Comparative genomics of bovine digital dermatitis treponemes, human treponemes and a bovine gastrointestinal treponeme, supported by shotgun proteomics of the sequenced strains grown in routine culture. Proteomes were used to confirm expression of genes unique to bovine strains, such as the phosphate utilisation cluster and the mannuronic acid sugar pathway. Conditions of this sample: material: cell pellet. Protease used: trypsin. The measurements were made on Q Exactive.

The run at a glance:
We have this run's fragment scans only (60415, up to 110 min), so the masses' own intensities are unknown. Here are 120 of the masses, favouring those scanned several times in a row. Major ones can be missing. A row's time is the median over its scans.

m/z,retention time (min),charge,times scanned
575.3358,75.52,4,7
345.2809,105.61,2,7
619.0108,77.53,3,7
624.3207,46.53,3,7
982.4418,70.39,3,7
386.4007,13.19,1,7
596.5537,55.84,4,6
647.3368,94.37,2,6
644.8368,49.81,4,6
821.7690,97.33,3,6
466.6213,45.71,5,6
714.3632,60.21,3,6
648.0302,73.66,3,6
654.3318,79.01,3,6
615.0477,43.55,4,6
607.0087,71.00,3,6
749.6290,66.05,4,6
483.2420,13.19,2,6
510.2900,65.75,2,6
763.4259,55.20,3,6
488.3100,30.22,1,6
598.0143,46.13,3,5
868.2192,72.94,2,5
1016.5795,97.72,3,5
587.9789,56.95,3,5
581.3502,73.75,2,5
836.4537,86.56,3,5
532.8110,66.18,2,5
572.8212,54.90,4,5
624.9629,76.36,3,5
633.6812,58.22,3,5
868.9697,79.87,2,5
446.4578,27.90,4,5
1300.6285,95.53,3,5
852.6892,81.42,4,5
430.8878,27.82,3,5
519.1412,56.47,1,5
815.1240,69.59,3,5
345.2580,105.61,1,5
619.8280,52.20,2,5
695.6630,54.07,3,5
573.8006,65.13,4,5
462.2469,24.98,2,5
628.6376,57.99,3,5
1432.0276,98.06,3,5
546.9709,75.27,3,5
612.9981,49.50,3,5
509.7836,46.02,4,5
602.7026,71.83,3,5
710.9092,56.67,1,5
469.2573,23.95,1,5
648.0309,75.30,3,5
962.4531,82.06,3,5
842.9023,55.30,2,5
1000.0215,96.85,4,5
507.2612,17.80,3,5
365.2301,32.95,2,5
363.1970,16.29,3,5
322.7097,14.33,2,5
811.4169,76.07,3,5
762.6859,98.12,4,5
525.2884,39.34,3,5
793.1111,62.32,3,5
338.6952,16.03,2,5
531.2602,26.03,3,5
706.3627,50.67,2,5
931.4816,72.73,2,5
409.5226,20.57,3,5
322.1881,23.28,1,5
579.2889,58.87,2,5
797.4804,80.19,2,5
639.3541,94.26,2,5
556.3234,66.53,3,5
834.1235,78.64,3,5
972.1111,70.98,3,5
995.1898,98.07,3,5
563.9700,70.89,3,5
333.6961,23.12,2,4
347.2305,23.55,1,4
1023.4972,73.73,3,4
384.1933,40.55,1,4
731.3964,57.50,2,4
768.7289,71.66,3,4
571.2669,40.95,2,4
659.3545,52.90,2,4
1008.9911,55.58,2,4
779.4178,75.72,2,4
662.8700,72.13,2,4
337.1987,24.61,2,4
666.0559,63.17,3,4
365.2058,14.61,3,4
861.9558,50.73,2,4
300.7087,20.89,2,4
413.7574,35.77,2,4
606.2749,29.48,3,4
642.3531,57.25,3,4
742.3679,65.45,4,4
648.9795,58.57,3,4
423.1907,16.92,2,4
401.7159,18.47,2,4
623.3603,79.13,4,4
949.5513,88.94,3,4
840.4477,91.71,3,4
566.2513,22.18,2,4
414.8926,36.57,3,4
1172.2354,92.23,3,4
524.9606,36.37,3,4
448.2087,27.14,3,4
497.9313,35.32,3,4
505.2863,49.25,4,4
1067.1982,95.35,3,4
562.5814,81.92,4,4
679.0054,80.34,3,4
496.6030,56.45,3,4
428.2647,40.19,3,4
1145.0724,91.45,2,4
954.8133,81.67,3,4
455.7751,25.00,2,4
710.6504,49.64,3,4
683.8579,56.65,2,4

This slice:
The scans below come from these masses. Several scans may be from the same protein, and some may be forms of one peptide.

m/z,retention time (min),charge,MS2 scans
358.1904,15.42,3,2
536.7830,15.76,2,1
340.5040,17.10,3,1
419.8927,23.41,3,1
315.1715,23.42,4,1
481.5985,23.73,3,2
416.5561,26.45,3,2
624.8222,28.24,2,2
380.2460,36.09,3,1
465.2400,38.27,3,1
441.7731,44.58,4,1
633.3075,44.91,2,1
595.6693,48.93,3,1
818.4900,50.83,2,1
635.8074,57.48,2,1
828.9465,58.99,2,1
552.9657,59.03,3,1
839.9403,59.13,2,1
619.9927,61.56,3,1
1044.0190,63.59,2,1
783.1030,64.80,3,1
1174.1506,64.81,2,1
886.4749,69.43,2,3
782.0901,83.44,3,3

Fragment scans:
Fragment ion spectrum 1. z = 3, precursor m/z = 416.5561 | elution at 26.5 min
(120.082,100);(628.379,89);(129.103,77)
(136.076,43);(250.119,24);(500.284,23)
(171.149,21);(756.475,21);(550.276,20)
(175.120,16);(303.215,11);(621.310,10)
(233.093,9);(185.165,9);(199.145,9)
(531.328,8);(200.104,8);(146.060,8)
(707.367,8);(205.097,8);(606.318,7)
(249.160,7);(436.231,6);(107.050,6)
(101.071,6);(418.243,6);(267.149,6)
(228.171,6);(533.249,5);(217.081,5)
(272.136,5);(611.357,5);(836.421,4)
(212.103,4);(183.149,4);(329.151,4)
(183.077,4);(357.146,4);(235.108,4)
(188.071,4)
Candidates:
* VVAQQTANFNR - 99%
Peak assignments:
(120.082,100) imm F;(628.379,89) n/a;(129.103,77) n/a
(136.076,43) n/a;(250.119,24) n/a;(500.284,23) n/a
(171.149,21) a2;(756.475,21) n/a;(550.276,20) y4
(175.120,16) y1;(303.215,11) n/a;(621.310,10) y5
(233.093,9) n/a;(185.165,9) n/a;(199.145,9) b2
(531.328,8) n/a;(200.104,8) n/a;(146.060,8) n/a
(707.367,8) n/a;(205.097,8) n/a;(606.318,7) n/a
(249.160,7) n/a;(436.231,6) y3;(107.050,6) n/a
(101.071,6) imm Q;(418.243,6) n/a;(267.149,6) n/a
(228.171,6) n/a;(533.249,5) y4-NH3;(217.081,5) n/a
(272.136,5) y2-NH3;(611.357,5) n/a;(836.421,4) n/a
(212.103,4) n/a;(183.149,4) n/a;(329.151,4) n/a
(183.077,4) n/a;(357.146,4) n/a;(235.108,4) n/a
(188.071,4) n/a
Likely interfering peptide: NYIVKPLDRK, charge 3, m/z 415.92; its peaks: 303.215 is y2, 418.243 is y3, 531.328 is y4, 628.379 is y5, 756.475 is y6

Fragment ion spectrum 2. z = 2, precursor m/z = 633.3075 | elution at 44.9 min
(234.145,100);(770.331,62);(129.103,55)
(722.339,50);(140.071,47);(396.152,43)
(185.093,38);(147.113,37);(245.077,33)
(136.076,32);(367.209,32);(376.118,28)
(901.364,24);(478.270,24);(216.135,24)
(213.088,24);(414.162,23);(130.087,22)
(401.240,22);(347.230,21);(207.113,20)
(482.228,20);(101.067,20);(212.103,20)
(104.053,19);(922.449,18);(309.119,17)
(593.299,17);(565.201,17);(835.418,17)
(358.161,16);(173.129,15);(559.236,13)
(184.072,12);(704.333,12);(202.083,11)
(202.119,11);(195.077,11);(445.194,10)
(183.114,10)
Candidates:
* QTNSIEDMISK - 99%
Peak assignments:
(234.145,100) y2;(770.331,62) b7-H2O;(129.103,55) y1-H2O
(722.339,50) y6;(140.071,47) n/a;(396.152,43) n/a
(185.093,38) n/a;(147.113,37) y1;(245.077,33) int ED
(136.076,32) n/a;(367.209,32) n/a;(376.118,28) int EDM
(901.364,24) b8-H2O;(478.270,24) y4;(216.135,24) y2-H2O
(213.088,24) b2-NH3;(414.162,23) b4-NH3;(130.087,22) y1-NH3
(401.240,22) n/a;(347.230,21) y3;(207.113,20) n/a
(482.228,20) n/a;(101.067,20) n/a;(212.103,20) b2-H2O
(104.053,19) imm M;(922.449,18) y8;(309.119,17) n/a
(593.299,17) y5;(565.201,17) n/a;(835.418,17) y7
(358.161,16) int IED;(173.129,15) n/a;(559.236,13) n/a
(184.072,12) int NS-H2O;(704.333,12) y6-H2O;(202.083,11) int NS
(202.119,11) a2;(195.077,11) n/a;(445.194,10) int SIED
(183.114,10) n/a

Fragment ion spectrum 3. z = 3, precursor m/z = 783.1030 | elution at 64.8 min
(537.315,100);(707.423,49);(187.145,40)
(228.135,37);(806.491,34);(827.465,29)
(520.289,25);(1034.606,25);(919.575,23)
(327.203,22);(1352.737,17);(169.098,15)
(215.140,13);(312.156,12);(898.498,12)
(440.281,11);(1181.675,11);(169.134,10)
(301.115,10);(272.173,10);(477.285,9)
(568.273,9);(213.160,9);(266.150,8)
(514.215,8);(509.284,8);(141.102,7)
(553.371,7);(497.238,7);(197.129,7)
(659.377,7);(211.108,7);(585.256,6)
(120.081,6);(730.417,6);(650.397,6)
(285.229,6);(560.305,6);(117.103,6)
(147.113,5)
Candidates:
* VQVLIVNPVDSDAVAPAVNDAIK - 90%
Peak assignments:
(537.315,100) n/a;(707.423,49) n/a;(187.145,40) n/a
(228.135,37) b2;(806.491,34) n/a;(827.465,29) y8
(520.289,25) n/a;(1034.606,25) n/a;(919.575,23) n/a
(327.203,22) b3;(1352.737,17) n/a;(169.098,15) n/a
(215.140,13) n/a;(312.156,12) int PVD;(898.498,12) y9
(440.281,11) n/a;(1181.675,11) n/a;(169.134,10) n/a
(301.115,10) int NDA;(272.173,10) n/a;(477.285,9) n/a
(568.273,9) int PAVNDA;(213.160,9) n/a;(266.150,8) n/a
(514.215,8) int PVDSD;(509.284,8) n/a;(141.102,7) n/a
(553.371,7) b5;(497.238,7) int PAVND;(197.129,7) n/a
(659.377,7) y6;(211.108,7) b2-NH3;(585.256,6) int PVDSDA
(120.081,6) n/a;(730.417,6) y7;(650.397,6) n/a
(285.229,6) n/a;(560.305,6) y5;(117.103,6) n/a
(147.113,5) y1
Likely interfering peptide: TLGNFDLVGIPPAPR, charge 2, m/z 783.94; its peaks: 215.140 is b2, 272.173 is y2, 537.315 is y5, 650.397 is y6, 707.423 is y7, 806.491 is y8, 919.575 is y9, 1034.606 is y10, 1181.675 is y11, 1352.737 is y13

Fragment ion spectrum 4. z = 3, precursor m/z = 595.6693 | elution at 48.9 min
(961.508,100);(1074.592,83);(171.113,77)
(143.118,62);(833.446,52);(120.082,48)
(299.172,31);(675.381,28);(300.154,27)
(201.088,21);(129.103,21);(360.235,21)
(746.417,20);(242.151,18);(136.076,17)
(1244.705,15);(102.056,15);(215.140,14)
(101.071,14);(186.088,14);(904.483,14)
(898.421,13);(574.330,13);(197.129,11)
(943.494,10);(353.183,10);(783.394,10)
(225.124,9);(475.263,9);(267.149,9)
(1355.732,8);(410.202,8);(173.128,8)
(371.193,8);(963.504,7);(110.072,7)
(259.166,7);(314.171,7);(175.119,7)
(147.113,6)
Candidates:
* VAELQGILGASATVDRGK - 99%
Peak assignments:
(961.508,100) y10;(1074.592,83) y11;(171.113,77) b2
(143.118,62) a2;(833.446,52) y8;(120.082,48) n/a
(299.172,31) int LQG;(675.381,28) y6;(300.154,27) b3
(201.088,21) int AE;(129.103,21) y1-H2O;(360.235,21) y3
(746.417,20) y7;(242.151,18) int LQ;(136.076,17) n/a
(1244.705,15) y13;(102.056,15) imm E;(215.140,14) n/a
(101.071,14) imm Q;(186.088,14) int QG;(904.483,14) y9
(898.421,13) n/a;(574.330,13) y5;(197.129,11) n/a
(943.494,10) y10-H2O;(353.183,10) int ELQ-H2O;(783.394,10) n/a
(225.124,9) n/a;(475.263,9) y4;(267.149,9) n/a
(1355.732,8) y14-NH3;(410.202,8) n/a;(173.128,8) n/a
(371.193,8) int ELQ;(963.504,7) n/a;(110.072,7) n/a
(259.166,7) n/a;(314.171,7) int AEL;(175.119,7) n/a
(147.113,6) y1

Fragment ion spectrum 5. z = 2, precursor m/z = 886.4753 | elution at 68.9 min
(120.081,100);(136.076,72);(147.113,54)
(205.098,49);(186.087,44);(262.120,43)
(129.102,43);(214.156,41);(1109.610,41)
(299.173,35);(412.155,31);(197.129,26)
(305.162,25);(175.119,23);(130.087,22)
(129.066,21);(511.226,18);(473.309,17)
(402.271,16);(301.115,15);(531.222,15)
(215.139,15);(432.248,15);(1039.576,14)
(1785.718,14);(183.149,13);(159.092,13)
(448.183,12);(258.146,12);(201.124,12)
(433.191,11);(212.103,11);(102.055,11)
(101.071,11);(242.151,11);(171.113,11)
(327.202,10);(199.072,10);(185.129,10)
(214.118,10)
Candidates: not identified

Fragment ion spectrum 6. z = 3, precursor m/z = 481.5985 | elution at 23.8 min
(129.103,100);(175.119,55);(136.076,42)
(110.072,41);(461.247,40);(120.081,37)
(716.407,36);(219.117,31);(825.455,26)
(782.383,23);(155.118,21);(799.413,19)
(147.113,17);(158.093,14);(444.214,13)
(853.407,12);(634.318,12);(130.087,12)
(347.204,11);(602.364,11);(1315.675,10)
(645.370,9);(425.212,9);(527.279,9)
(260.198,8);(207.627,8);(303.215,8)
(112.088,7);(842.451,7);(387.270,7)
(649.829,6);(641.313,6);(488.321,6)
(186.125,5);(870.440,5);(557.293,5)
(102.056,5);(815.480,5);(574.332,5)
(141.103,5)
Candidates:
* GKGFHNVADKELK - 90%
Peak assignments:
(129.103,100) y1-H2O;(175.119,55) n/a;(136.076,42) n/a
(110.072,41) imm H;(461.247,40) n/a;(120.081,37) imm F
(716.407,36) n/a;(219.117,31) n/a;(825.455,26) n/a
(782.383,23) n/a;(155.118,21) n/a;(799.413,19) n/a
(147.113,17) y1;(158.093,14) n/a;(444.214,13) n/a
(853.407,12) n/a;(634.318,12) n/a;(130.087,12) y1-NH3
(347.204,11) n/a;(602.364,11) n/a;(1315.675,10) n/a
(645.370,9) n/a;(425.212,9) n/a;(527.279,9) b5
(260.198,8) y2;(207.627,8) n/a;(303.215,8) n/a
(112.088,7) n/a;(842.451,7) n/a;(387.270,7) n/a
(649.829,6) n/a;(641.313,6) b6;(488.321,6) n/a
(186.125,5) b2;(870.440,5) n/a;(557.293,5) n/a
(102.056,5) imm E;(815.480,5) n/a;(574.332,5) n/a
(141.103,5) n/a
Likely interfering peptide: M[Oxidation]VNNTLVR, charge 2, m/z 481.76; its peaks: 175.119 is y1, 387.270 is y3, 488.321 is y4, 602.364 is y5, 716.407 is y6, 815.480 is y7

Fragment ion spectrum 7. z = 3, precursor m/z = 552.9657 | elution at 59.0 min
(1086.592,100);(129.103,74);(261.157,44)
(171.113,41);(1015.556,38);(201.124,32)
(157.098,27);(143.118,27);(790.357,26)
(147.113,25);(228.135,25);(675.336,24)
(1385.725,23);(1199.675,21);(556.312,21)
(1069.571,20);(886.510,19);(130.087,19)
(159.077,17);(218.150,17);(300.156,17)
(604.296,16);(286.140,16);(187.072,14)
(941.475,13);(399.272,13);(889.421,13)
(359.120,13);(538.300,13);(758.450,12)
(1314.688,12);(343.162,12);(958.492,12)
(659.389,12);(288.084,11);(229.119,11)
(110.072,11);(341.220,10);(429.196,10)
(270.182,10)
Candidates:
* SAGINLIVVDAGDDVAK - 99%
Peak assignments:
(1086.592,100) n/a;(129.103,74) y1-H2O;(261.157,44) n/a
(171.113,41) n/a;(1015.556,38) n/a;(201.124,32) y2-NH3
(157.098,27) n/a;(143.118,27) n/a;(790.357,26) y8
(147.113,25) y1;(228.135,25) n/a;(675.336,24) y7
(1385.725,23) n/a;(1199.675,21) n/a;(556.312,21) b6
(1069.571,20) n/a;(886.510,19) n/a;(130.087,19) y1-NH3
(159.077,17) b2;(218.150,17) y2;(300.156,17) n/a
(604.296,16) y6;(286.140,16) int VDA;(187.072,14) n/a
(941.475,13) n/a;(399.272,13) n/a;(889.421,13) y9
(359.120,13) int DAGD;(538.300,13) b6-H2O;(758.450,12) n/a
(1314.688,12) n/a;(343.162,12) int VDAG;(958.492,12) n/a
(659.389,12) n/a;(288.084,11) int GDD;(229.119,11) n/a
(110.072,11) n/a;(341.220,10) n/a;(429.196,10) n/a
(270.182,10) n/a
Likely interfering peptide: LGVADIAEQVRELNK, charge 3, m/z 552.31; its peaks: 171.113 is b2, 261.157 is y2, 270.182 is b3, 341.220 is b4, 659.389 is y5, 758.450 is y6, 886.510 is y7, 1015.556 is y8, 1086.592 is y9, 1199.675 is y10

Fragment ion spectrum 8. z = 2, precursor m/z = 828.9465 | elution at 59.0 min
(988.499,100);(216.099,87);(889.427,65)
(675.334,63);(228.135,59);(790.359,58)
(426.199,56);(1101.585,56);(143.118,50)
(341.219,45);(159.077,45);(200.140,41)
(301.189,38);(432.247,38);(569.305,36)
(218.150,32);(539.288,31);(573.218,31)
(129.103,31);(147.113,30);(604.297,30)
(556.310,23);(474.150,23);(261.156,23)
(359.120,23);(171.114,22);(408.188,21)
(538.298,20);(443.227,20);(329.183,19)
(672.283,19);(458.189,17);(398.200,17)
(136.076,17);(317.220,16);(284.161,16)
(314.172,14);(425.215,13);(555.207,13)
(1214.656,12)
Same neutral mass as scan 7, at another charge and at about the same time. Shared peaks include that scan's b2, b6, y1, y2, y6, y7, y8 and y9.
Candidates:
* SAGINLIVVDAGDDVAK - 99%
Peak assignments:
(988.499,100) y10;(216.099,87) b3;(889.427,65) y9
(675.334,63) y7;(228.135,59) int IN;(790.359,58) y8
(426.199,56) b5-NH3;(1101.585,56) y11;(143.118,50) int GI-CO
(341.219,45) int INL;(159.077,45) b2;(200.140,41) y2-H2O
(301.189,38) a4;(432.247,38) y4;(569.305,36) n/a
(218.150,32) y2;(539.288,31) b6-NH3;(573.218,31) n/a
(129.103,31) y1-H2O;(147.113,30) y1;(604.297,30) y6
(556.310,23) b6;(474.150,23) n/a;(261.156,23) n/a
(359.120,23) int DAGD;(171.114,22) int GI;(408.188,21) n/a
(538.298,20) b6-H2O;(443.227,20) b5;(329.183,19) b4
(672.283,19) n/a;(458.189,17) n/a;(398.200,17) n/a
(136.076,17) n/a;(317.220,16) y3;(284.161,16) n/a
(314.172,14) int VVD;(425.215,13) b5-H2O;(555.207,13) n/a
(1214.656,12) n/a

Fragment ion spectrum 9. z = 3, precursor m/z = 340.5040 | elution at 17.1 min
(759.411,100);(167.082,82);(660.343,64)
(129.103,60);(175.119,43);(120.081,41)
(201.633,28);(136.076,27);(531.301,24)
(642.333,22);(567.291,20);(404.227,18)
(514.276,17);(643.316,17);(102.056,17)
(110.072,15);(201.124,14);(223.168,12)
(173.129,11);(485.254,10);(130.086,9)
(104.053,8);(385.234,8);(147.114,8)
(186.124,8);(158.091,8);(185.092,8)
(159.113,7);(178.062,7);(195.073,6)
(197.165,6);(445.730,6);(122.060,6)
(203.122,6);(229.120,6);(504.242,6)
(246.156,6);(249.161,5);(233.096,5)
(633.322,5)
Candidates:
* EMVEEARR - 99%
Peak assignments:
(759.411,100) y6;(167.082,82) n/a;(660.343,64) y5
(129.103,60) n/a;(175.119,43) y1;(120.081,41) n/a
(201.633,28) y3++;(136.076,27) n/a;(531.301,24) y4
(642.333,22) y5-H2O;(567.291,20) n/a;(404.227,18) n/a
(514.276,17) y4-NH3;(643.316,17) y5-NH3;(102.056,17) a1
(110.072,15) n/a;(201.124,14) int VE-CO;(223.168,12) n/a
(173.129,11) n/a;(485.254,10) n/a;(130.086,9) n/a
(104.053,8) imm M;(385.234,8) y3-NH3;(147.114,8) n/a
(186.124,8) n/a;(158.091,8) y1-NH3;(185.092,8) n/a
(159.113,7) n/a;(178.062,7) n/a;(195.073,6) n/a
(197.165,6) n/a;(445.730,6) y7++;(122.060,6) n/a
(203.122,6) n/a;(229.120,6) int VE;(504.242,6) n/a
(246.156,6) n/a;(249.161,5) n/a;(233.096,5) a2
(633.322,5) n/a

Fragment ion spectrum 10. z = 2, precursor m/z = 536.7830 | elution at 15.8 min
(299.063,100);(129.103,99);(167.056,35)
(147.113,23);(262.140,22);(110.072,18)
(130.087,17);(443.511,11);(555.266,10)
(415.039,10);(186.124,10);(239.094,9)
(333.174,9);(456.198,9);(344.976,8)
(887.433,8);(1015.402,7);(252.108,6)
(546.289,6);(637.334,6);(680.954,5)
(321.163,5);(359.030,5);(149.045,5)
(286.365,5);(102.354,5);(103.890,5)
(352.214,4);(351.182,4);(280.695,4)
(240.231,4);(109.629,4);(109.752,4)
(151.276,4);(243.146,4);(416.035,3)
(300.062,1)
Candidates:
* GKGFHNVADK - 99%
Peak assignments:
(299.063,100) n/a;(129.103,99) y1-H2O;(167.056,35) n/a
(147.113,23) y1;(262.140,22) y2;(110.072,18) imm H
(130.087,17) y1-NH3;(443.511,11) n/a;(555.266,10) n/a
(415.039,10) n/a;(186.124,10) b2;(239.094,9) n/a
(333.174,9) y3;(456.198,9) int GFHN;(344.976,8) n/a
(887.433,8) y8;(1015.402,7) n/a;(252.108,6) n/a
(546.289,6) y5;(637.334,6) n/a;(680.954,5) n/a
(321.163,5) b6++;(359.030,5) n/a;(149.045,5) n/a
(286.365,5) n/a;(102.354,5) n/a;(103.890,5) n/a
(352.214,4) n/a;(351.182,4) n/a;(280.695,4) n/a
(240.231,4) n/a;(109.629,4) n/a;(109.752,4) n/a
(151.276,4) n/a;(243.146,4) b3;(416.035,3) n/a
(300.062,1) n/a

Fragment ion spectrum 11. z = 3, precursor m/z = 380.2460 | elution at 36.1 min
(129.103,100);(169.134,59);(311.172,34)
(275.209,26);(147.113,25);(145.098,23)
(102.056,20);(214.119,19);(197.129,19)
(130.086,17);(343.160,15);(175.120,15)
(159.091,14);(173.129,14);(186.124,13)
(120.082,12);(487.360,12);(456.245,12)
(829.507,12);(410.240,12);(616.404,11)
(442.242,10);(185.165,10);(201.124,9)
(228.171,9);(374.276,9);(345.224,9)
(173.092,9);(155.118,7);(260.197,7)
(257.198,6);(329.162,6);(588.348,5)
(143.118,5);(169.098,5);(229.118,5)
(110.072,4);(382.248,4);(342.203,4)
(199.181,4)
Candidates:
* IPVNVELVKK - 99%
Peak assignments:
(129.103,100) y1-H2O;(169.134,59) n/a;(311.172,34) n/a
(275.209,26) y2;(147.113,25) y1;(145.098,23) n/a
(102.056,20) imm E;(214.119,19) n/a;(197.129,19) n/a
(130.086,17) y1-NH3;(343.160,15) n/a;(175.120,15) n/a
(159.091,14) n/a;(173.129,14) n/a;(186.124,13) n/a
(120.082,12) n/a;(487.360,12) y4;(456.245,12) n/a
(829.507,12) y7;(410.240,12) n/a;(616.404,11) y5
(442.242,10) n/a;(185.165,10) n/a;(201.124,9) n/a
(228.171,9) n/a;(374.276,9) y3;(345.224,9) n/a
(173.092,9) n/a;(155.118,7) n/a;(260.197,7) n/a
(257.198,6) y2-H2O;(329.162,6) n/a;(588.348,5) n/a
(143.118,5) n/a;(169.098,5) n/a;(229.118,5) n/a
(110.072,4) n/a;(382.248,4) n/a;(342.203,4) n/a
(199.181,4) n/a

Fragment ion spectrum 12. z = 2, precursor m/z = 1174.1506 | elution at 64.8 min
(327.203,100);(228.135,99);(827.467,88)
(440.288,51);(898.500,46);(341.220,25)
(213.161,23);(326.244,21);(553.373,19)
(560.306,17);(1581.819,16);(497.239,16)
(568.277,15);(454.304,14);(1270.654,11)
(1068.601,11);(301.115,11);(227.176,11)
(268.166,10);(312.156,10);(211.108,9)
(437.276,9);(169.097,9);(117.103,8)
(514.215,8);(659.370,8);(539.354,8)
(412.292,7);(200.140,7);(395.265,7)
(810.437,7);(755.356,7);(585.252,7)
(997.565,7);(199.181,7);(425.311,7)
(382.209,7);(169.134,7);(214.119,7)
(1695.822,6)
The same neutral mass as scan 3, at another charge and at about the same time. Recurring here: scan 3's b2, b3, b5, y5, y6, y8 and y9.
Candidates:
* VQVLIVNPVDSDAVAPAVNDAIK - 99%
Peak assignments:
(327.203,100) b3;(228.135,99) b2;(827.467,88) y8
(440.288,51) b4;(898.500,46) y9;(341.220,25) int QVL
(213.161,23) int VL;(326.244,21) int VLI;(553.373,19) b5
(560.306,17) y5;(1581.819,16) y16;(497.239,16) int PAVND
(568.277,15) int PAVNDA;(454.304,14) int QVLI;(1270.654,11) y13
(1068.601,11) y11;(301.115,11) int NDA;(227.176,11) int LI
(268.166,10) int VAP;(312.156,10) int PVD;(211.108,9) b2-NH3
(437.276,9) n/a;(169.097,9) int AP;(117.103,8) n/a
(514.215,8) int PVDSD;(659.370,8) y6;(539.354,8) n/a
(412.292,7) a4;(200.140,7) a2;(395.265,7) n/a
(810.437,7) y8-NH3;(755.356,7) n/a;(585.252,7) int PVDSDA
(997.565,7) y10;(199.181,7) int LI-CO;(425.311,7) int VLIV
(382.209,7) int PAVN;(169.134,7) n/a;(214.119,7) int VN
(1695.822,6) n/a

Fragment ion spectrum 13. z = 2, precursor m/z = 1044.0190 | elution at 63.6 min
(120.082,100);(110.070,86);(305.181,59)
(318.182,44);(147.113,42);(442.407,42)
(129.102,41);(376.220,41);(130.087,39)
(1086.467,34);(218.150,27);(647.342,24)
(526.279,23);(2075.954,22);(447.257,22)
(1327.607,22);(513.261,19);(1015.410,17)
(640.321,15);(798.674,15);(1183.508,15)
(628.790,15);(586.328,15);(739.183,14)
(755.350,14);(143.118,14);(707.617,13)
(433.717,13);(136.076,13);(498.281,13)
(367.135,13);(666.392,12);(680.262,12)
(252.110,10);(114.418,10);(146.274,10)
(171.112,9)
Candidates:
* GIFAHNDEMALGAIEAAASAK - 99%
Peak assignments:
(120.082,100) imm F;(110.070,86) imm H;(305.181,59) y3
(318.182,44) b3;(147.113,42) y1;(442.407,42) n/a
(129.102,41) y1-H2O;(376.220,41) y4;(130.087,39) y1-NH3
(1086.467,34) b10;(218.150,27) y2;(647.342,24) y7
(526.279,23) b5;(2075.954,22) n/a;(447.257,22) y5
(1327.607,22) b13;(513.261,19) n/a;(1015.410,17) n/a
(640.321,15) b6;(798.674,15) n/a;(1183.508,15) n/a
(628.790,15) b12++;(586.328,15) n/a;(739.183,14) n/a
(755.350,14) b7;(143.118,14) a2;(707.617,13) n/a
(433.717,13) n/a;(136.076,13) n/a;(498.281,13) a5
(367.135,13) int HND;(666.392,12) n/a;(680.262,12) n/a
(252.110,10) int HN;(114.418,10) n/a;(146.274,10) n/a
(171.112,9) b2

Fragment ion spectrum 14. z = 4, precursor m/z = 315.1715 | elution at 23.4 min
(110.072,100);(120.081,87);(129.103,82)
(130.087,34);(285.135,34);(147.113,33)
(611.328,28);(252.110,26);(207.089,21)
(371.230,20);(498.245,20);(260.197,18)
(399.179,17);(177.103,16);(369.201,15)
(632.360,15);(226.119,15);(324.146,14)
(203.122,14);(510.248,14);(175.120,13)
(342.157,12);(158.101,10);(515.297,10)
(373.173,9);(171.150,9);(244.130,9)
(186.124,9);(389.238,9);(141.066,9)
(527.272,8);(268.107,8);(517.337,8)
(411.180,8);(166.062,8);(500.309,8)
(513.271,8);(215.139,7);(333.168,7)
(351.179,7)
Against scan 6, the neutral mass is about 185.12 Da lighter. The peaks in common include scan 6's y1 and y2. Moved by the same mass: scan 6's b5 to 342.157 (b3 here).
Candidates:
* GFHNVADKELK - 99%
Peak assignments:
(110.072,100) imm H;(120.081,87) imm F;(129.103,82) y1-H2O
(130.087,34) y1-NH3;(285.135,34) int FH;(147.113,33) y1
(611.328,28) n/a;(252.110,26) int HN;(207.089,21) n/a
(371.230,20) y3-H2O;(498.245,20) int FHNV;(260.197,18) y2
(399.179,17) int FHN;(177.103,16) a2;(369.201,15) n/a
(632.360,15) y5;(226.119,15) n/a;(324.146,14) b3-H2O
(203.122,14) n/a;(510.248,14) n/a;(175.120,13) n/a
(342.157,12) b3;(158.101,10) n/a;(515.297,10) n/a
(373.173,9) int DKE;(171.150,9) n/a;(244.130,9) int DK
(186.124,9) n/a;(389.238,9) y3;(141.066,9) n/a
(527.272,8) n/a;(268.107,8) n/a;(517.337,8) y4
(411.180,8) n/a;(166.062,8) n/a;(500.309,8) y4-NH3
(513.271,8) n/a;(215.139,7) n/a;(333.168,7) n/a
(351.179,7) int HNV

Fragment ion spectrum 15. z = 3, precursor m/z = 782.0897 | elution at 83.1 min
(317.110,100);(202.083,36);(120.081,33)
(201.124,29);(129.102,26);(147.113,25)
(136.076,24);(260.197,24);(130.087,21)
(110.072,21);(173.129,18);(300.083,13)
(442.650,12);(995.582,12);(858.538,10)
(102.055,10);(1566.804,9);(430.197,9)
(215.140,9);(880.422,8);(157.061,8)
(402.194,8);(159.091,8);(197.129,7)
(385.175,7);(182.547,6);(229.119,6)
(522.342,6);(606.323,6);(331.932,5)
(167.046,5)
Candidates: unidentified

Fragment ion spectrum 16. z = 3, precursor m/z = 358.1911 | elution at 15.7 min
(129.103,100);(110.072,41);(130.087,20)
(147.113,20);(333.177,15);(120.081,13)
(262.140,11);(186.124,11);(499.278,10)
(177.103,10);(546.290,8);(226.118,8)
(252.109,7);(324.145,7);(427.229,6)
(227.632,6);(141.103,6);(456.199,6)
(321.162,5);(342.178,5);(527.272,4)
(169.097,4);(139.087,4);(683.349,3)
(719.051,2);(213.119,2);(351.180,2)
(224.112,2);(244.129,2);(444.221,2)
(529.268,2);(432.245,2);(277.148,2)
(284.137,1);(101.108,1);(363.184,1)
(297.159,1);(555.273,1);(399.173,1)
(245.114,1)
Same neutral mass as scan 10, in a different charge state and at about the same time. Shared peaks include scan 10's b2, b6++, y1, y2, y3 and y5.
Candidates:
* GKGFHNVADK - 99%
Peak assignments:
(129.103,100) y1-H2O;(110.072,41) imm H;(130.087,20) y1-NH3
(147.113,20) y1;(333.177,15) y3;(120.081,13) imm F
(262.140,11) y2;(186.124,11) b2;(499.278,10) a5
(177.103,10) n/a;(546.290,8) y5;(226.118,8) b3-NH3
(252.109,7) int HN;(324.145,7) n/a;(427.229,6) n/a
(227.632,6) n/a;(141.103,6) n/a;(456.199,6) int GFHN
(321.162,5) b6++;(342.178,5) y6++;(527.272,4) b5
(169.097,4) b2-NH3;(139.087,4) n/a;(683.349,3) y6
(719.051,2) n/a;(213.119,2) n/a;(351.180,2) int HNV
(224.112,2) n/a;(244.129,2) y2-H2O;(444.221,2) y8++
(529.268,2) y5-NH3;(432.245,2) y4;(277.148,2) n/a
(284.137,1) n/a;(101.108,1) imm K;(363.184,1) n/a
(297.159,1) n/a;(555.273,1) n/a;(399.173,1) n/a
(245.114,1) y2-NH3

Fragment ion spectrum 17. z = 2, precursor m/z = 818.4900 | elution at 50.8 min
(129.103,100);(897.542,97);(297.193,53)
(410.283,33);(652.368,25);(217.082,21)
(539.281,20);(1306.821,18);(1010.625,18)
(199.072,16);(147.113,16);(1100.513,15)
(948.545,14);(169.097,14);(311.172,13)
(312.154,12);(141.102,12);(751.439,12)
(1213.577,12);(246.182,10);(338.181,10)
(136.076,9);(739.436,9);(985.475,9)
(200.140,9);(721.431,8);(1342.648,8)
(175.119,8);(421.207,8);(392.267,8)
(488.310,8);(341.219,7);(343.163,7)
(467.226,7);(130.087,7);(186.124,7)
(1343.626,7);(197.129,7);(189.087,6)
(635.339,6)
Candidates:
* ESIPAKIPVNVELVK - 99%
Peak assignments:
(129.103,100) y1-H2O;(897.542,97) y8;(297.193,53) int PAK
(410.283,33) n/a;(652.368,25) int PVNVEL;(217.082,21) b2
(539.281,20) int PVNVE;(1306.821,18) y12;(1010.625,18) y9
(199.072,16) b2-H2O;(147.113,16) y1;(1100.513,15) n/a
(948.545,14) n/a;(169.097,14) n/a;(311.172,13) int PVN
(312.154,12) b3-H2O;(141.102,12) n/a;(751.439,12) n/a
(1213.577,12) n/a;(246.182,10) y2;(338.181,10) n/a
(136.076,9) n/a;(739.436,9) b7;(985.475,9) n/a
(200.140,9) n/a;(721.431,8) b7-H2O;(1342.648,8) n/a
(175.119,8) n/a;(421.207,8) n/a;(392.267,8) n/a
(488.310,8) y4;(341.219,7) n/a;(343.163,7) int NVE
(467.226,7) n/a;(130.087,7) y1-NH3;(186.124,7) n/a
(1343.626,7) n/a;(197.129,7) n/a;(189.087,6) a2
(635.339,6) n/a

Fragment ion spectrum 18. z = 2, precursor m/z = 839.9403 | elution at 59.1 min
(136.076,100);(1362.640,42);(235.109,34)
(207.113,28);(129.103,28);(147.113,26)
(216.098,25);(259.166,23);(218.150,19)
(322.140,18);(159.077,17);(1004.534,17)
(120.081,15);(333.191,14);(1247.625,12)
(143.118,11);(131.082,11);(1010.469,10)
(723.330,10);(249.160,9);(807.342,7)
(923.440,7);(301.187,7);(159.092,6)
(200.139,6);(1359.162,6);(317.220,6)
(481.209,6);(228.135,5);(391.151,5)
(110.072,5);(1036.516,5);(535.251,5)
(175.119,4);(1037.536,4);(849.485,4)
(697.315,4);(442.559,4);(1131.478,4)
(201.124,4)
Against scan 8, the neutral mass is about 21.99 Da heavier. Shared peaks include that scan's b2, b3, y1, y2 and y3. Shifted by that mass: scan 8's y10 to 1010.469.
Candidates:
* SAGINLIVVDAGDDVAK with a sodium ion in place of a proton (+21.982 Da) (unlocalised) - 90%
Peak assignments:
(136.076,100) n/a;(1362.640,42) b14;(235.109,34) n/a
(207.113,28) n/a;(129.103,28) y1-H2O;(147.113,26) y1
(216.098,25) b3;(259.166,23) n/a;(218.150,19) y2
(322.140,18) n/a;(159.077,17) b2;(1004.534,17) b10
(120.081,15) n/a;(333.191,14) n/a;(1247.625,12) b13
(143.118,11) n/a;(131.082,11) a2;(1010.469,10) y10
(723.330,10) n/a;(249.160,9) n/a;(807.342,7) n/a
(923.440,7) n/a;(301.187,7) n/a;(159.092,6) n/a
(200.139,6) y2-H2O;(1359.162,6) n/a;(317.220,6) y3
(481.209,6) n/a;(228.135,5) n/a;(391.151,5) n/a
(110.072,5) n/a;(1036.516,5) n/a;(535.251,5) n/a
(175.119,4) n/a;(1037.536,4) n/a;(849.485,4) n/a
(697.315,4) n/a;(442.559,4) n/a;(1131.478,4) n/a
(201.124,4) y2-NH3

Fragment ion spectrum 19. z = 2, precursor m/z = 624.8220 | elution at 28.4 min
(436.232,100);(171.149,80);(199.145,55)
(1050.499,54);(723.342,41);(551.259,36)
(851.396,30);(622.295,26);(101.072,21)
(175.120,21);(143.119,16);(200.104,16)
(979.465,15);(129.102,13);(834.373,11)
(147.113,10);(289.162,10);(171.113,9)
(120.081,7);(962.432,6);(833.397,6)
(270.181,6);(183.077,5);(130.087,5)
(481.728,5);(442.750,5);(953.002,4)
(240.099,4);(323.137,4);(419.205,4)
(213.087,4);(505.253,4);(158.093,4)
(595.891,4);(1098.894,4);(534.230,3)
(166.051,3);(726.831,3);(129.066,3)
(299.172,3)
Compared with scan 1, this peptide measures about 0.98 Da heavier. Shared peaks include that scan's b2, y1 and y3. Moved by the same mass: that scan's y4 to 551.259, y5 to 622.295.
Candidates:
* VVAQQTAN[Deamidated]FNR - 99%
Peak assignments:
(436.232,100) y3;(171.149,80) a2;(199.145,55) b2
(1050.499,54) y9;(723.342,41) y6;(551.259,36) y4
(851.396,30) y7;(622.295,26) y5;(101.072,21) imm Q
(175.120,21) y1;(143.119,16) int VA-CO;(200.104,16) int AQ
(979.465,15) y8;(129.102,13) n/a;(834.373,11) y7-NH3
(147.113,10) n/a;(289.162,10) y2;(171.113,9) int VA
(120.081,7) imm F;(962.432,6) y8-NH3;(833.397,6) y7-H2O
(270.181,6) b3;(183.077,5) n/a;(130.087,5) n/a
(481.728,5) n/a;(442.750,5) n/a;(953.002,4) n/a
(240.099,4) n/a;(323.137,4) n/a;(419.205,4) y3-NH3
(213.087,4) n/a;(505.253,4) n/a;(158.093,4) y1-NH3
(595.891,4) n/a;(1098.894,4) n/a;(534.230,3) y4-NH3
(166.051,3) n/a;(726.831,3) n/a;(129.066,3) n/a
(299.172,3) int VAQ

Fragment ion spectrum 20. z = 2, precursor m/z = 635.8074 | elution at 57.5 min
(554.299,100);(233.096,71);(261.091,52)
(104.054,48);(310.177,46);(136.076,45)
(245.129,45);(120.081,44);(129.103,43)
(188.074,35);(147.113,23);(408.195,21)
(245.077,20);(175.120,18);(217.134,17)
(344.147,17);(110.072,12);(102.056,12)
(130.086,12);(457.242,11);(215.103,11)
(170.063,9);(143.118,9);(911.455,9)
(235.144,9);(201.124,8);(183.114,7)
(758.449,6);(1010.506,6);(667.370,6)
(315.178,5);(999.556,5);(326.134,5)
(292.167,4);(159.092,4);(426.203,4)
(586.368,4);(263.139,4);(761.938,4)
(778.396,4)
Candidates:
* MEVDEIPFYK - 99%
Peak assignments:
(554.299,100) y4;(233.096,71) a2;(261.091,52) b2
(104.054,48) imm M;(310.177,46) y2;(136.076,45) imm Y
(245.129,45) int PF;(120.081,44) imm F;(129.103,43) y1-H2O
(188.074,35) n/a;(147.113,23) y1;(408.195,21) int PFY
(245.077,20) int DE;(175.120,18) n/a;(217.134,17) int PF-CO
(344.147,17) int EVD;(110.072,12) n/a;(102.056,12) imm E
(130.086,12) y1-NH3;(457.242,11) y3;(215.103,11) int VD
(170.063,9) n/a;(143.118,9) n/a;(911.455,9) y7
(235.144,9) n/a;(201.124,8) n/a;(183.114,7) n/a
(758.449,6) n/a;(1010.506,6) y8;(667.370,6) y5
(315.178,5) n/a;(999.556,5) n/a;(326.134,5) int EVD-H2O
(292.167,4) y2-H2O;(159.092,4) n/a;(426.203,4) n/a
(586.368,4) n/a;(263.139,4) n/a;(761.938,4) n/a
(778.396,4) n/a

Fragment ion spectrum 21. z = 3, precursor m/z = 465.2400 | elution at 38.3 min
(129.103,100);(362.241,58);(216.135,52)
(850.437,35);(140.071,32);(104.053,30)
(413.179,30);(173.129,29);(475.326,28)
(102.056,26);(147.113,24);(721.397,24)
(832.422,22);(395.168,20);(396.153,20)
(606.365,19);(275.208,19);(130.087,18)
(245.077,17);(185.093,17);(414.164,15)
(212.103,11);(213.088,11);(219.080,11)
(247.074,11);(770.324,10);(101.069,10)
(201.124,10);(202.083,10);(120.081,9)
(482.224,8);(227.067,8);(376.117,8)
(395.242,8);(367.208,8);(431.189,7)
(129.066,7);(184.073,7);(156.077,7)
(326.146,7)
Against scan 2, the neutral mass is about 128.10 Da heavier. Shared peaks include scan 2's y1. Moved by the same mass: scan 2's y2 to 362.241 (y3 here), y3 to 475.326 (y4 here), y4 to 606.365 (y5 here), y5 to 721.397 (y6 here), y6 to 850.437 (y7 here).
Candidates:
* QTNSIEDMISKK - 99%
Peak assignments:
(129.103,100) y1-H2O;(362.241,58) y3;(216.135,52) int SK
(850.437,35) y7;(140.071,32) n/a;(104.053,30) imm M
(413.179,30) b4-H2O;(173.129,29) int SI-CO;(475.326,28) y4
(102.056,26) imm E;(147.113,24) y1;(721.397,24) y6
(832.422,22) y7-H2O;(395.168,20) n/a;(396.153,20) n/a
(606.365,19) y5;(275.208,19) y2;(130.087,18) y1-NH3
(245.077,17) int ED;(185.093,17) n/a;(414.164,15) b4-NH3
(212.103,11) b2-H2O;(213.088,11) b2-NH3;(219.080,11) int DM-CO
(247.074,11) int DM;(770.324,10) n/a;(101.069,10) a1
(201.124,10) int SI;(202.083,10) int NS;(120.081,9) n/a
(482.224,8) n/a;(227.067,8) int ED-H2O;(376.117,8) int EDM
(395.242,8) n/a;(367.208,8) n/a;(431.189,7) b4
(129.066,7) n/a;(184.073,7) int NS-H2O;(156.077,7) n/a
(326.146,7) b3-H2O

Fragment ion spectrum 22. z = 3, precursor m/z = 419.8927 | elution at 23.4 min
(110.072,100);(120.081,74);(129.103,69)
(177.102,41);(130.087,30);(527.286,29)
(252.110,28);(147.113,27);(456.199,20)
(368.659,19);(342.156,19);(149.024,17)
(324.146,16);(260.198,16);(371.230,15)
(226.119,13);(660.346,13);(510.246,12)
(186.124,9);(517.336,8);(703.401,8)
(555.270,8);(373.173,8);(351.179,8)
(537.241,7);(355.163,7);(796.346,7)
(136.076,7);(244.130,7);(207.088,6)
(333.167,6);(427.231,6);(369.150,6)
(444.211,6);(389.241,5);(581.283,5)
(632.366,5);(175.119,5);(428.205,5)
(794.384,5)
Same neutral mass as scan 14, at another charge and at about the same time. Shared peaks include that scan's b3, y1, y2, y3, y4 and y5.
Candidates:
* GFHNVADKELK - 99%
Peak assignments:
(110.072,100) imm H;(120.081,74) imm F;(129.103,69) y1-H2O
(177.102,41) a2;(130.087,30) y1-NH3;(527.286,29) y9++
(252.110,28) int HN;(147.113,27) y1;(456.199,20) b4
(368.659,19) n/a;(342.156,19) b3;(149.024,17) n/a
(324.146,16) b3-H2O;(260.198,16) y2;(371.230,15) y3-H2O
(226.119,13) n/a;(660.346,13) n/a;(510.246,12) n/a
(186.124,9) n/a;(517.336,8) y4;(703.401,8) y6
(555.270,8) b5;(373.173,8) int DKE;(351.179,8) int HNV
(537.241,7) n/a;(355.163,7) int DKE-H2O;(796.346,7) n/a
(136.076,7) n/a;(244.130,7) int DK;(207.088,6) n/a
(333.167,6) n/a;(427.231,6) n/a;(369.150,6) n/a
(444.211,6) int ADKE;(389.241,5) y3;(581.283,5) n/a
(632.366,5) y5;(175.119,5) n/a;(428.205,5) a4
(794.384,5) n/a

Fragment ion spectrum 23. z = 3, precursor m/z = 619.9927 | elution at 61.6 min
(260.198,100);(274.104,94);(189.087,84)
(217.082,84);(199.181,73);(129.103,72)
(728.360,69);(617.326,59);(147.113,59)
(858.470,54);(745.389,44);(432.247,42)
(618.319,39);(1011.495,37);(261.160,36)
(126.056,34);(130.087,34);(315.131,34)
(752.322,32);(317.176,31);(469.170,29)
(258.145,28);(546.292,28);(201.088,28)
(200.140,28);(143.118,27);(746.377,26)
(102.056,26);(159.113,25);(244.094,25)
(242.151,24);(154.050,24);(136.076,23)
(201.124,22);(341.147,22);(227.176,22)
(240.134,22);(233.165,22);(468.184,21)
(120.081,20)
Candidates:
* SEGLSVAENILQANGDIK - 99%
Peak assignments:
(260.198,100) y2;(274.104,94) b3;(189.087,84) a2
(217.082,84) b2;(199.181,73) int IL-CO;(129.103,72) y1-H2O
(728.360,69) y7-NH3;(617.326,59) y6;(147.113,59) y1
(858.470,54) y8;(745.389,44) y7;(432.247,42) y4
(618.319,39) n/a;(1011.495,37) n/a;(261.160,36) n/a
(126.056,34) n/a;(130.087,34) y1-NH3;(315.131,34) int AEN
(752.322,32) n/a;(317.176,31) n/a;(469.170,29) n/a
(258.145,28) int GLS;(546.292,28) y5;(201.088,28) int AE
(200.140,28) n/a;(143.118,27) n/a;(746.377,26) n/a
(102.056,26) imm E;(159.113,25) n/a;(244.094,25) int EN
(242.151,24) int LQ;(154.050,24) n/a;(136.076,23) n/a
(201.124,22) int LS;(341.147,22) n/a;(227.176,22) int IL
(240.134,22) int GLS-H2O;(233.165,22) n/a;(468.184,21) n/a
(120.081,20) n/a

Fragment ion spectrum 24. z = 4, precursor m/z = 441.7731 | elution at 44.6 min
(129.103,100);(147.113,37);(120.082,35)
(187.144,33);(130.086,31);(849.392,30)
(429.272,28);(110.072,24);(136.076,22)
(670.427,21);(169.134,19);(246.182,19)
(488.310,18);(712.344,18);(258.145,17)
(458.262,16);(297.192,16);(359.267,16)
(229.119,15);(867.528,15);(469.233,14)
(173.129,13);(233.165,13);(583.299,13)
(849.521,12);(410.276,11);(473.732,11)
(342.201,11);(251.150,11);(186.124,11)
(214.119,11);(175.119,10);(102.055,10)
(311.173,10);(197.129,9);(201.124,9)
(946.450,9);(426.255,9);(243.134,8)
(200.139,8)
Compared with scan 17, the neutral mass is about 128.10 Da heavier. The peaks in common include that scan's y1, y2 and y4. Shifted by that mass: scan 17's b7 to 867.528 (b8 here).
Candidates:
* KESIPAKIPVNVELVK - 90%
Peak assignments:
(129.103,100) y1-H2O;(147.113,37) y1;(120.082,35) n/a
(187.144,33) n/a;(130.086,31) y1-NH3;(849.392,30) n/a
(429.272,28) n/a;(110.072,24) n/a;(136.076,22) n/a
(670.427,21) n/a;(169.134,19) n/a;(246.182,19) y2
(488.310,18) y4;(712.344,18) n/a;(258.145,17) b2
(458.262,16) b4;(297.192,16) int PAK;(359.267,16) y3
(229.119,15) n/a;(867.528,15) b8;(469.233,14) n/a
(173.129,13) n/a;(233.165,13) n/a;(583.299,13) n/a
(849.521,12) b8-H2O;(410.276,11) int IPAK;(473.732,11) n/a
(342.201,11) int VEL;(251.150,11) n/a;(186.124,11) n/a
(214.119,11) n/a;(175.119,10) n/a;(102.055,10) imm E
(311.173,10) int PVN;(197.129,9) n/a;(201.124,9) n/a
(946.450,9) n/a;(426.255,9) b12+++;(243.134,8) n/a
(200.139,8) n/a

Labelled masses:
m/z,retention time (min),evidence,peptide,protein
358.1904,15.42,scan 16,GKGFHNVADK,D-ribose ABC transporter substrate-binding protein (A0AAE6M819)
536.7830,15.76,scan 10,GKGFHNVADK,D-ribose ABC transporter substrate-binding protein (A0AAE6M819)
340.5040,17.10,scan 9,EMVEEARR,Histidinol-phosphatase (A0A0B7GW58)
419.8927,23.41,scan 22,GFHNVADKELK,D-ribose ABC transporter substrate-binding protein (A0AAE6M819)
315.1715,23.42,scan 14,GFHNVADKELK,D-ribose ABC transporter substrate-binding protein (A0AAE6M819)
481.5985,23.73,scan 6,GKGFHNVADKELK,D-ribose ABC transporter substrate-binding protein (A0AAE6M819)
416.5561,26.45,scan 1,VVAQQTANFNR,D-ribose ABC transporter substrate-binding protein (A0AAE6M819)
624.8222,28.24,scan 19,VVAQQTAN[Deamidated]FNR,D-ribose ABC transporter substrate-binding protein (A0AAE6M819)
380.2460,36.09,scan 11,IPVNVELVKK,D-ribose ABC transporter substrate-binding protein (A0AAE6M819)
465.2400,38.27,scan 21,QTNSIEDMISKK,D-ribose ABC transporter substrate-binding protein (A0AAE6M819)
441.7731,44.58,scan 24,KESIPAKIPVNVELVK,D-ribose ABC transporter substrate-binding protein (A0AAE6M819)
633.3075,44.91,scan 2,QTNSIEDMISK,D-ribose ABC transporter substrate-binding protein (A0AAE6M819)
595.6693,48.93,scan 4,VAELQGILGASATVDRGK,D-ribose ABC transporter substrate-binding protein (A0AAE6M819)
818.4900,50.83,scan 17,ESIPAKIPVNVELVK,D-ribose ABC transporter substrate-binding protein (A0AAE6M819)
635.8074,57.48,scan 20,MEVDEIPFYK,Histidinol-phosphatase (A0A0B7GW58)
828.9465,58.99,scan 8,SAGINLIVVDAGDDVAK,D-ribose ABC transporter substrate-binding protein (A0AAE6M819)
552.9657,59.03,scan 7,SAGINLIVVDAGDDVAK,D-ribose ABC transporter substrate-binding protein (A0AAE6M819)
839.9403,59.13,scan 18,SAGINLIVVDAGDDVAK with a sodium ion in place of a proton (+21.982 Da); the site is not settled,D-ribose ABC transporter substrate-binding protein (A0AAE6M819)
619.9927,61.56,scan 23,SEGLSVAENILQANGDIK,D-ribose ABC transporter substrate-binding protein (A0AAE6M819)
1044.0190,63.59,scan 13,GIFAHNDEMALGAIEAAASAK,D-ribose ABC transporter substrate-binding protein (A0AAE6M819)
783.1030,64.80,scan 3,VQVLIVNPVDSDAVAPAVNDAIK,D-ribose ABC transporter substrate-binding protein (A0AAE6M819)
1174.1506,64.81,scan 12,VQVLIVNPVDSDAVAPAVNDAIK,D-ribose ABC transporter substrate-binding protein (A0AAE6M819)
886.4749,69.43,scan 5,unknown,-
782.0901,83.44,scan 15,unknown,-

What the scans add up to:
- Scans 1, 2, 3, 4, 6, 7, 8, 10, 11, 12, 13, 14, 16, 17, 18, 19, 21, 22, 23 and 24: 14 peptides of D-ribose ABC transporter substrate-binding protein (FUT82_10675, A0AAE6M819, Treponema phagedenis). These scans cover residues 57-108, 154-232 and 280-296 of its 297 residues.
- Scans 9 and 20: 2 peptides of Histidinol-phosphatase (FUT82_11690, A0A0B7GW58, Treponema phagedenis). These scans cover residues 52-69 of its 263 residues.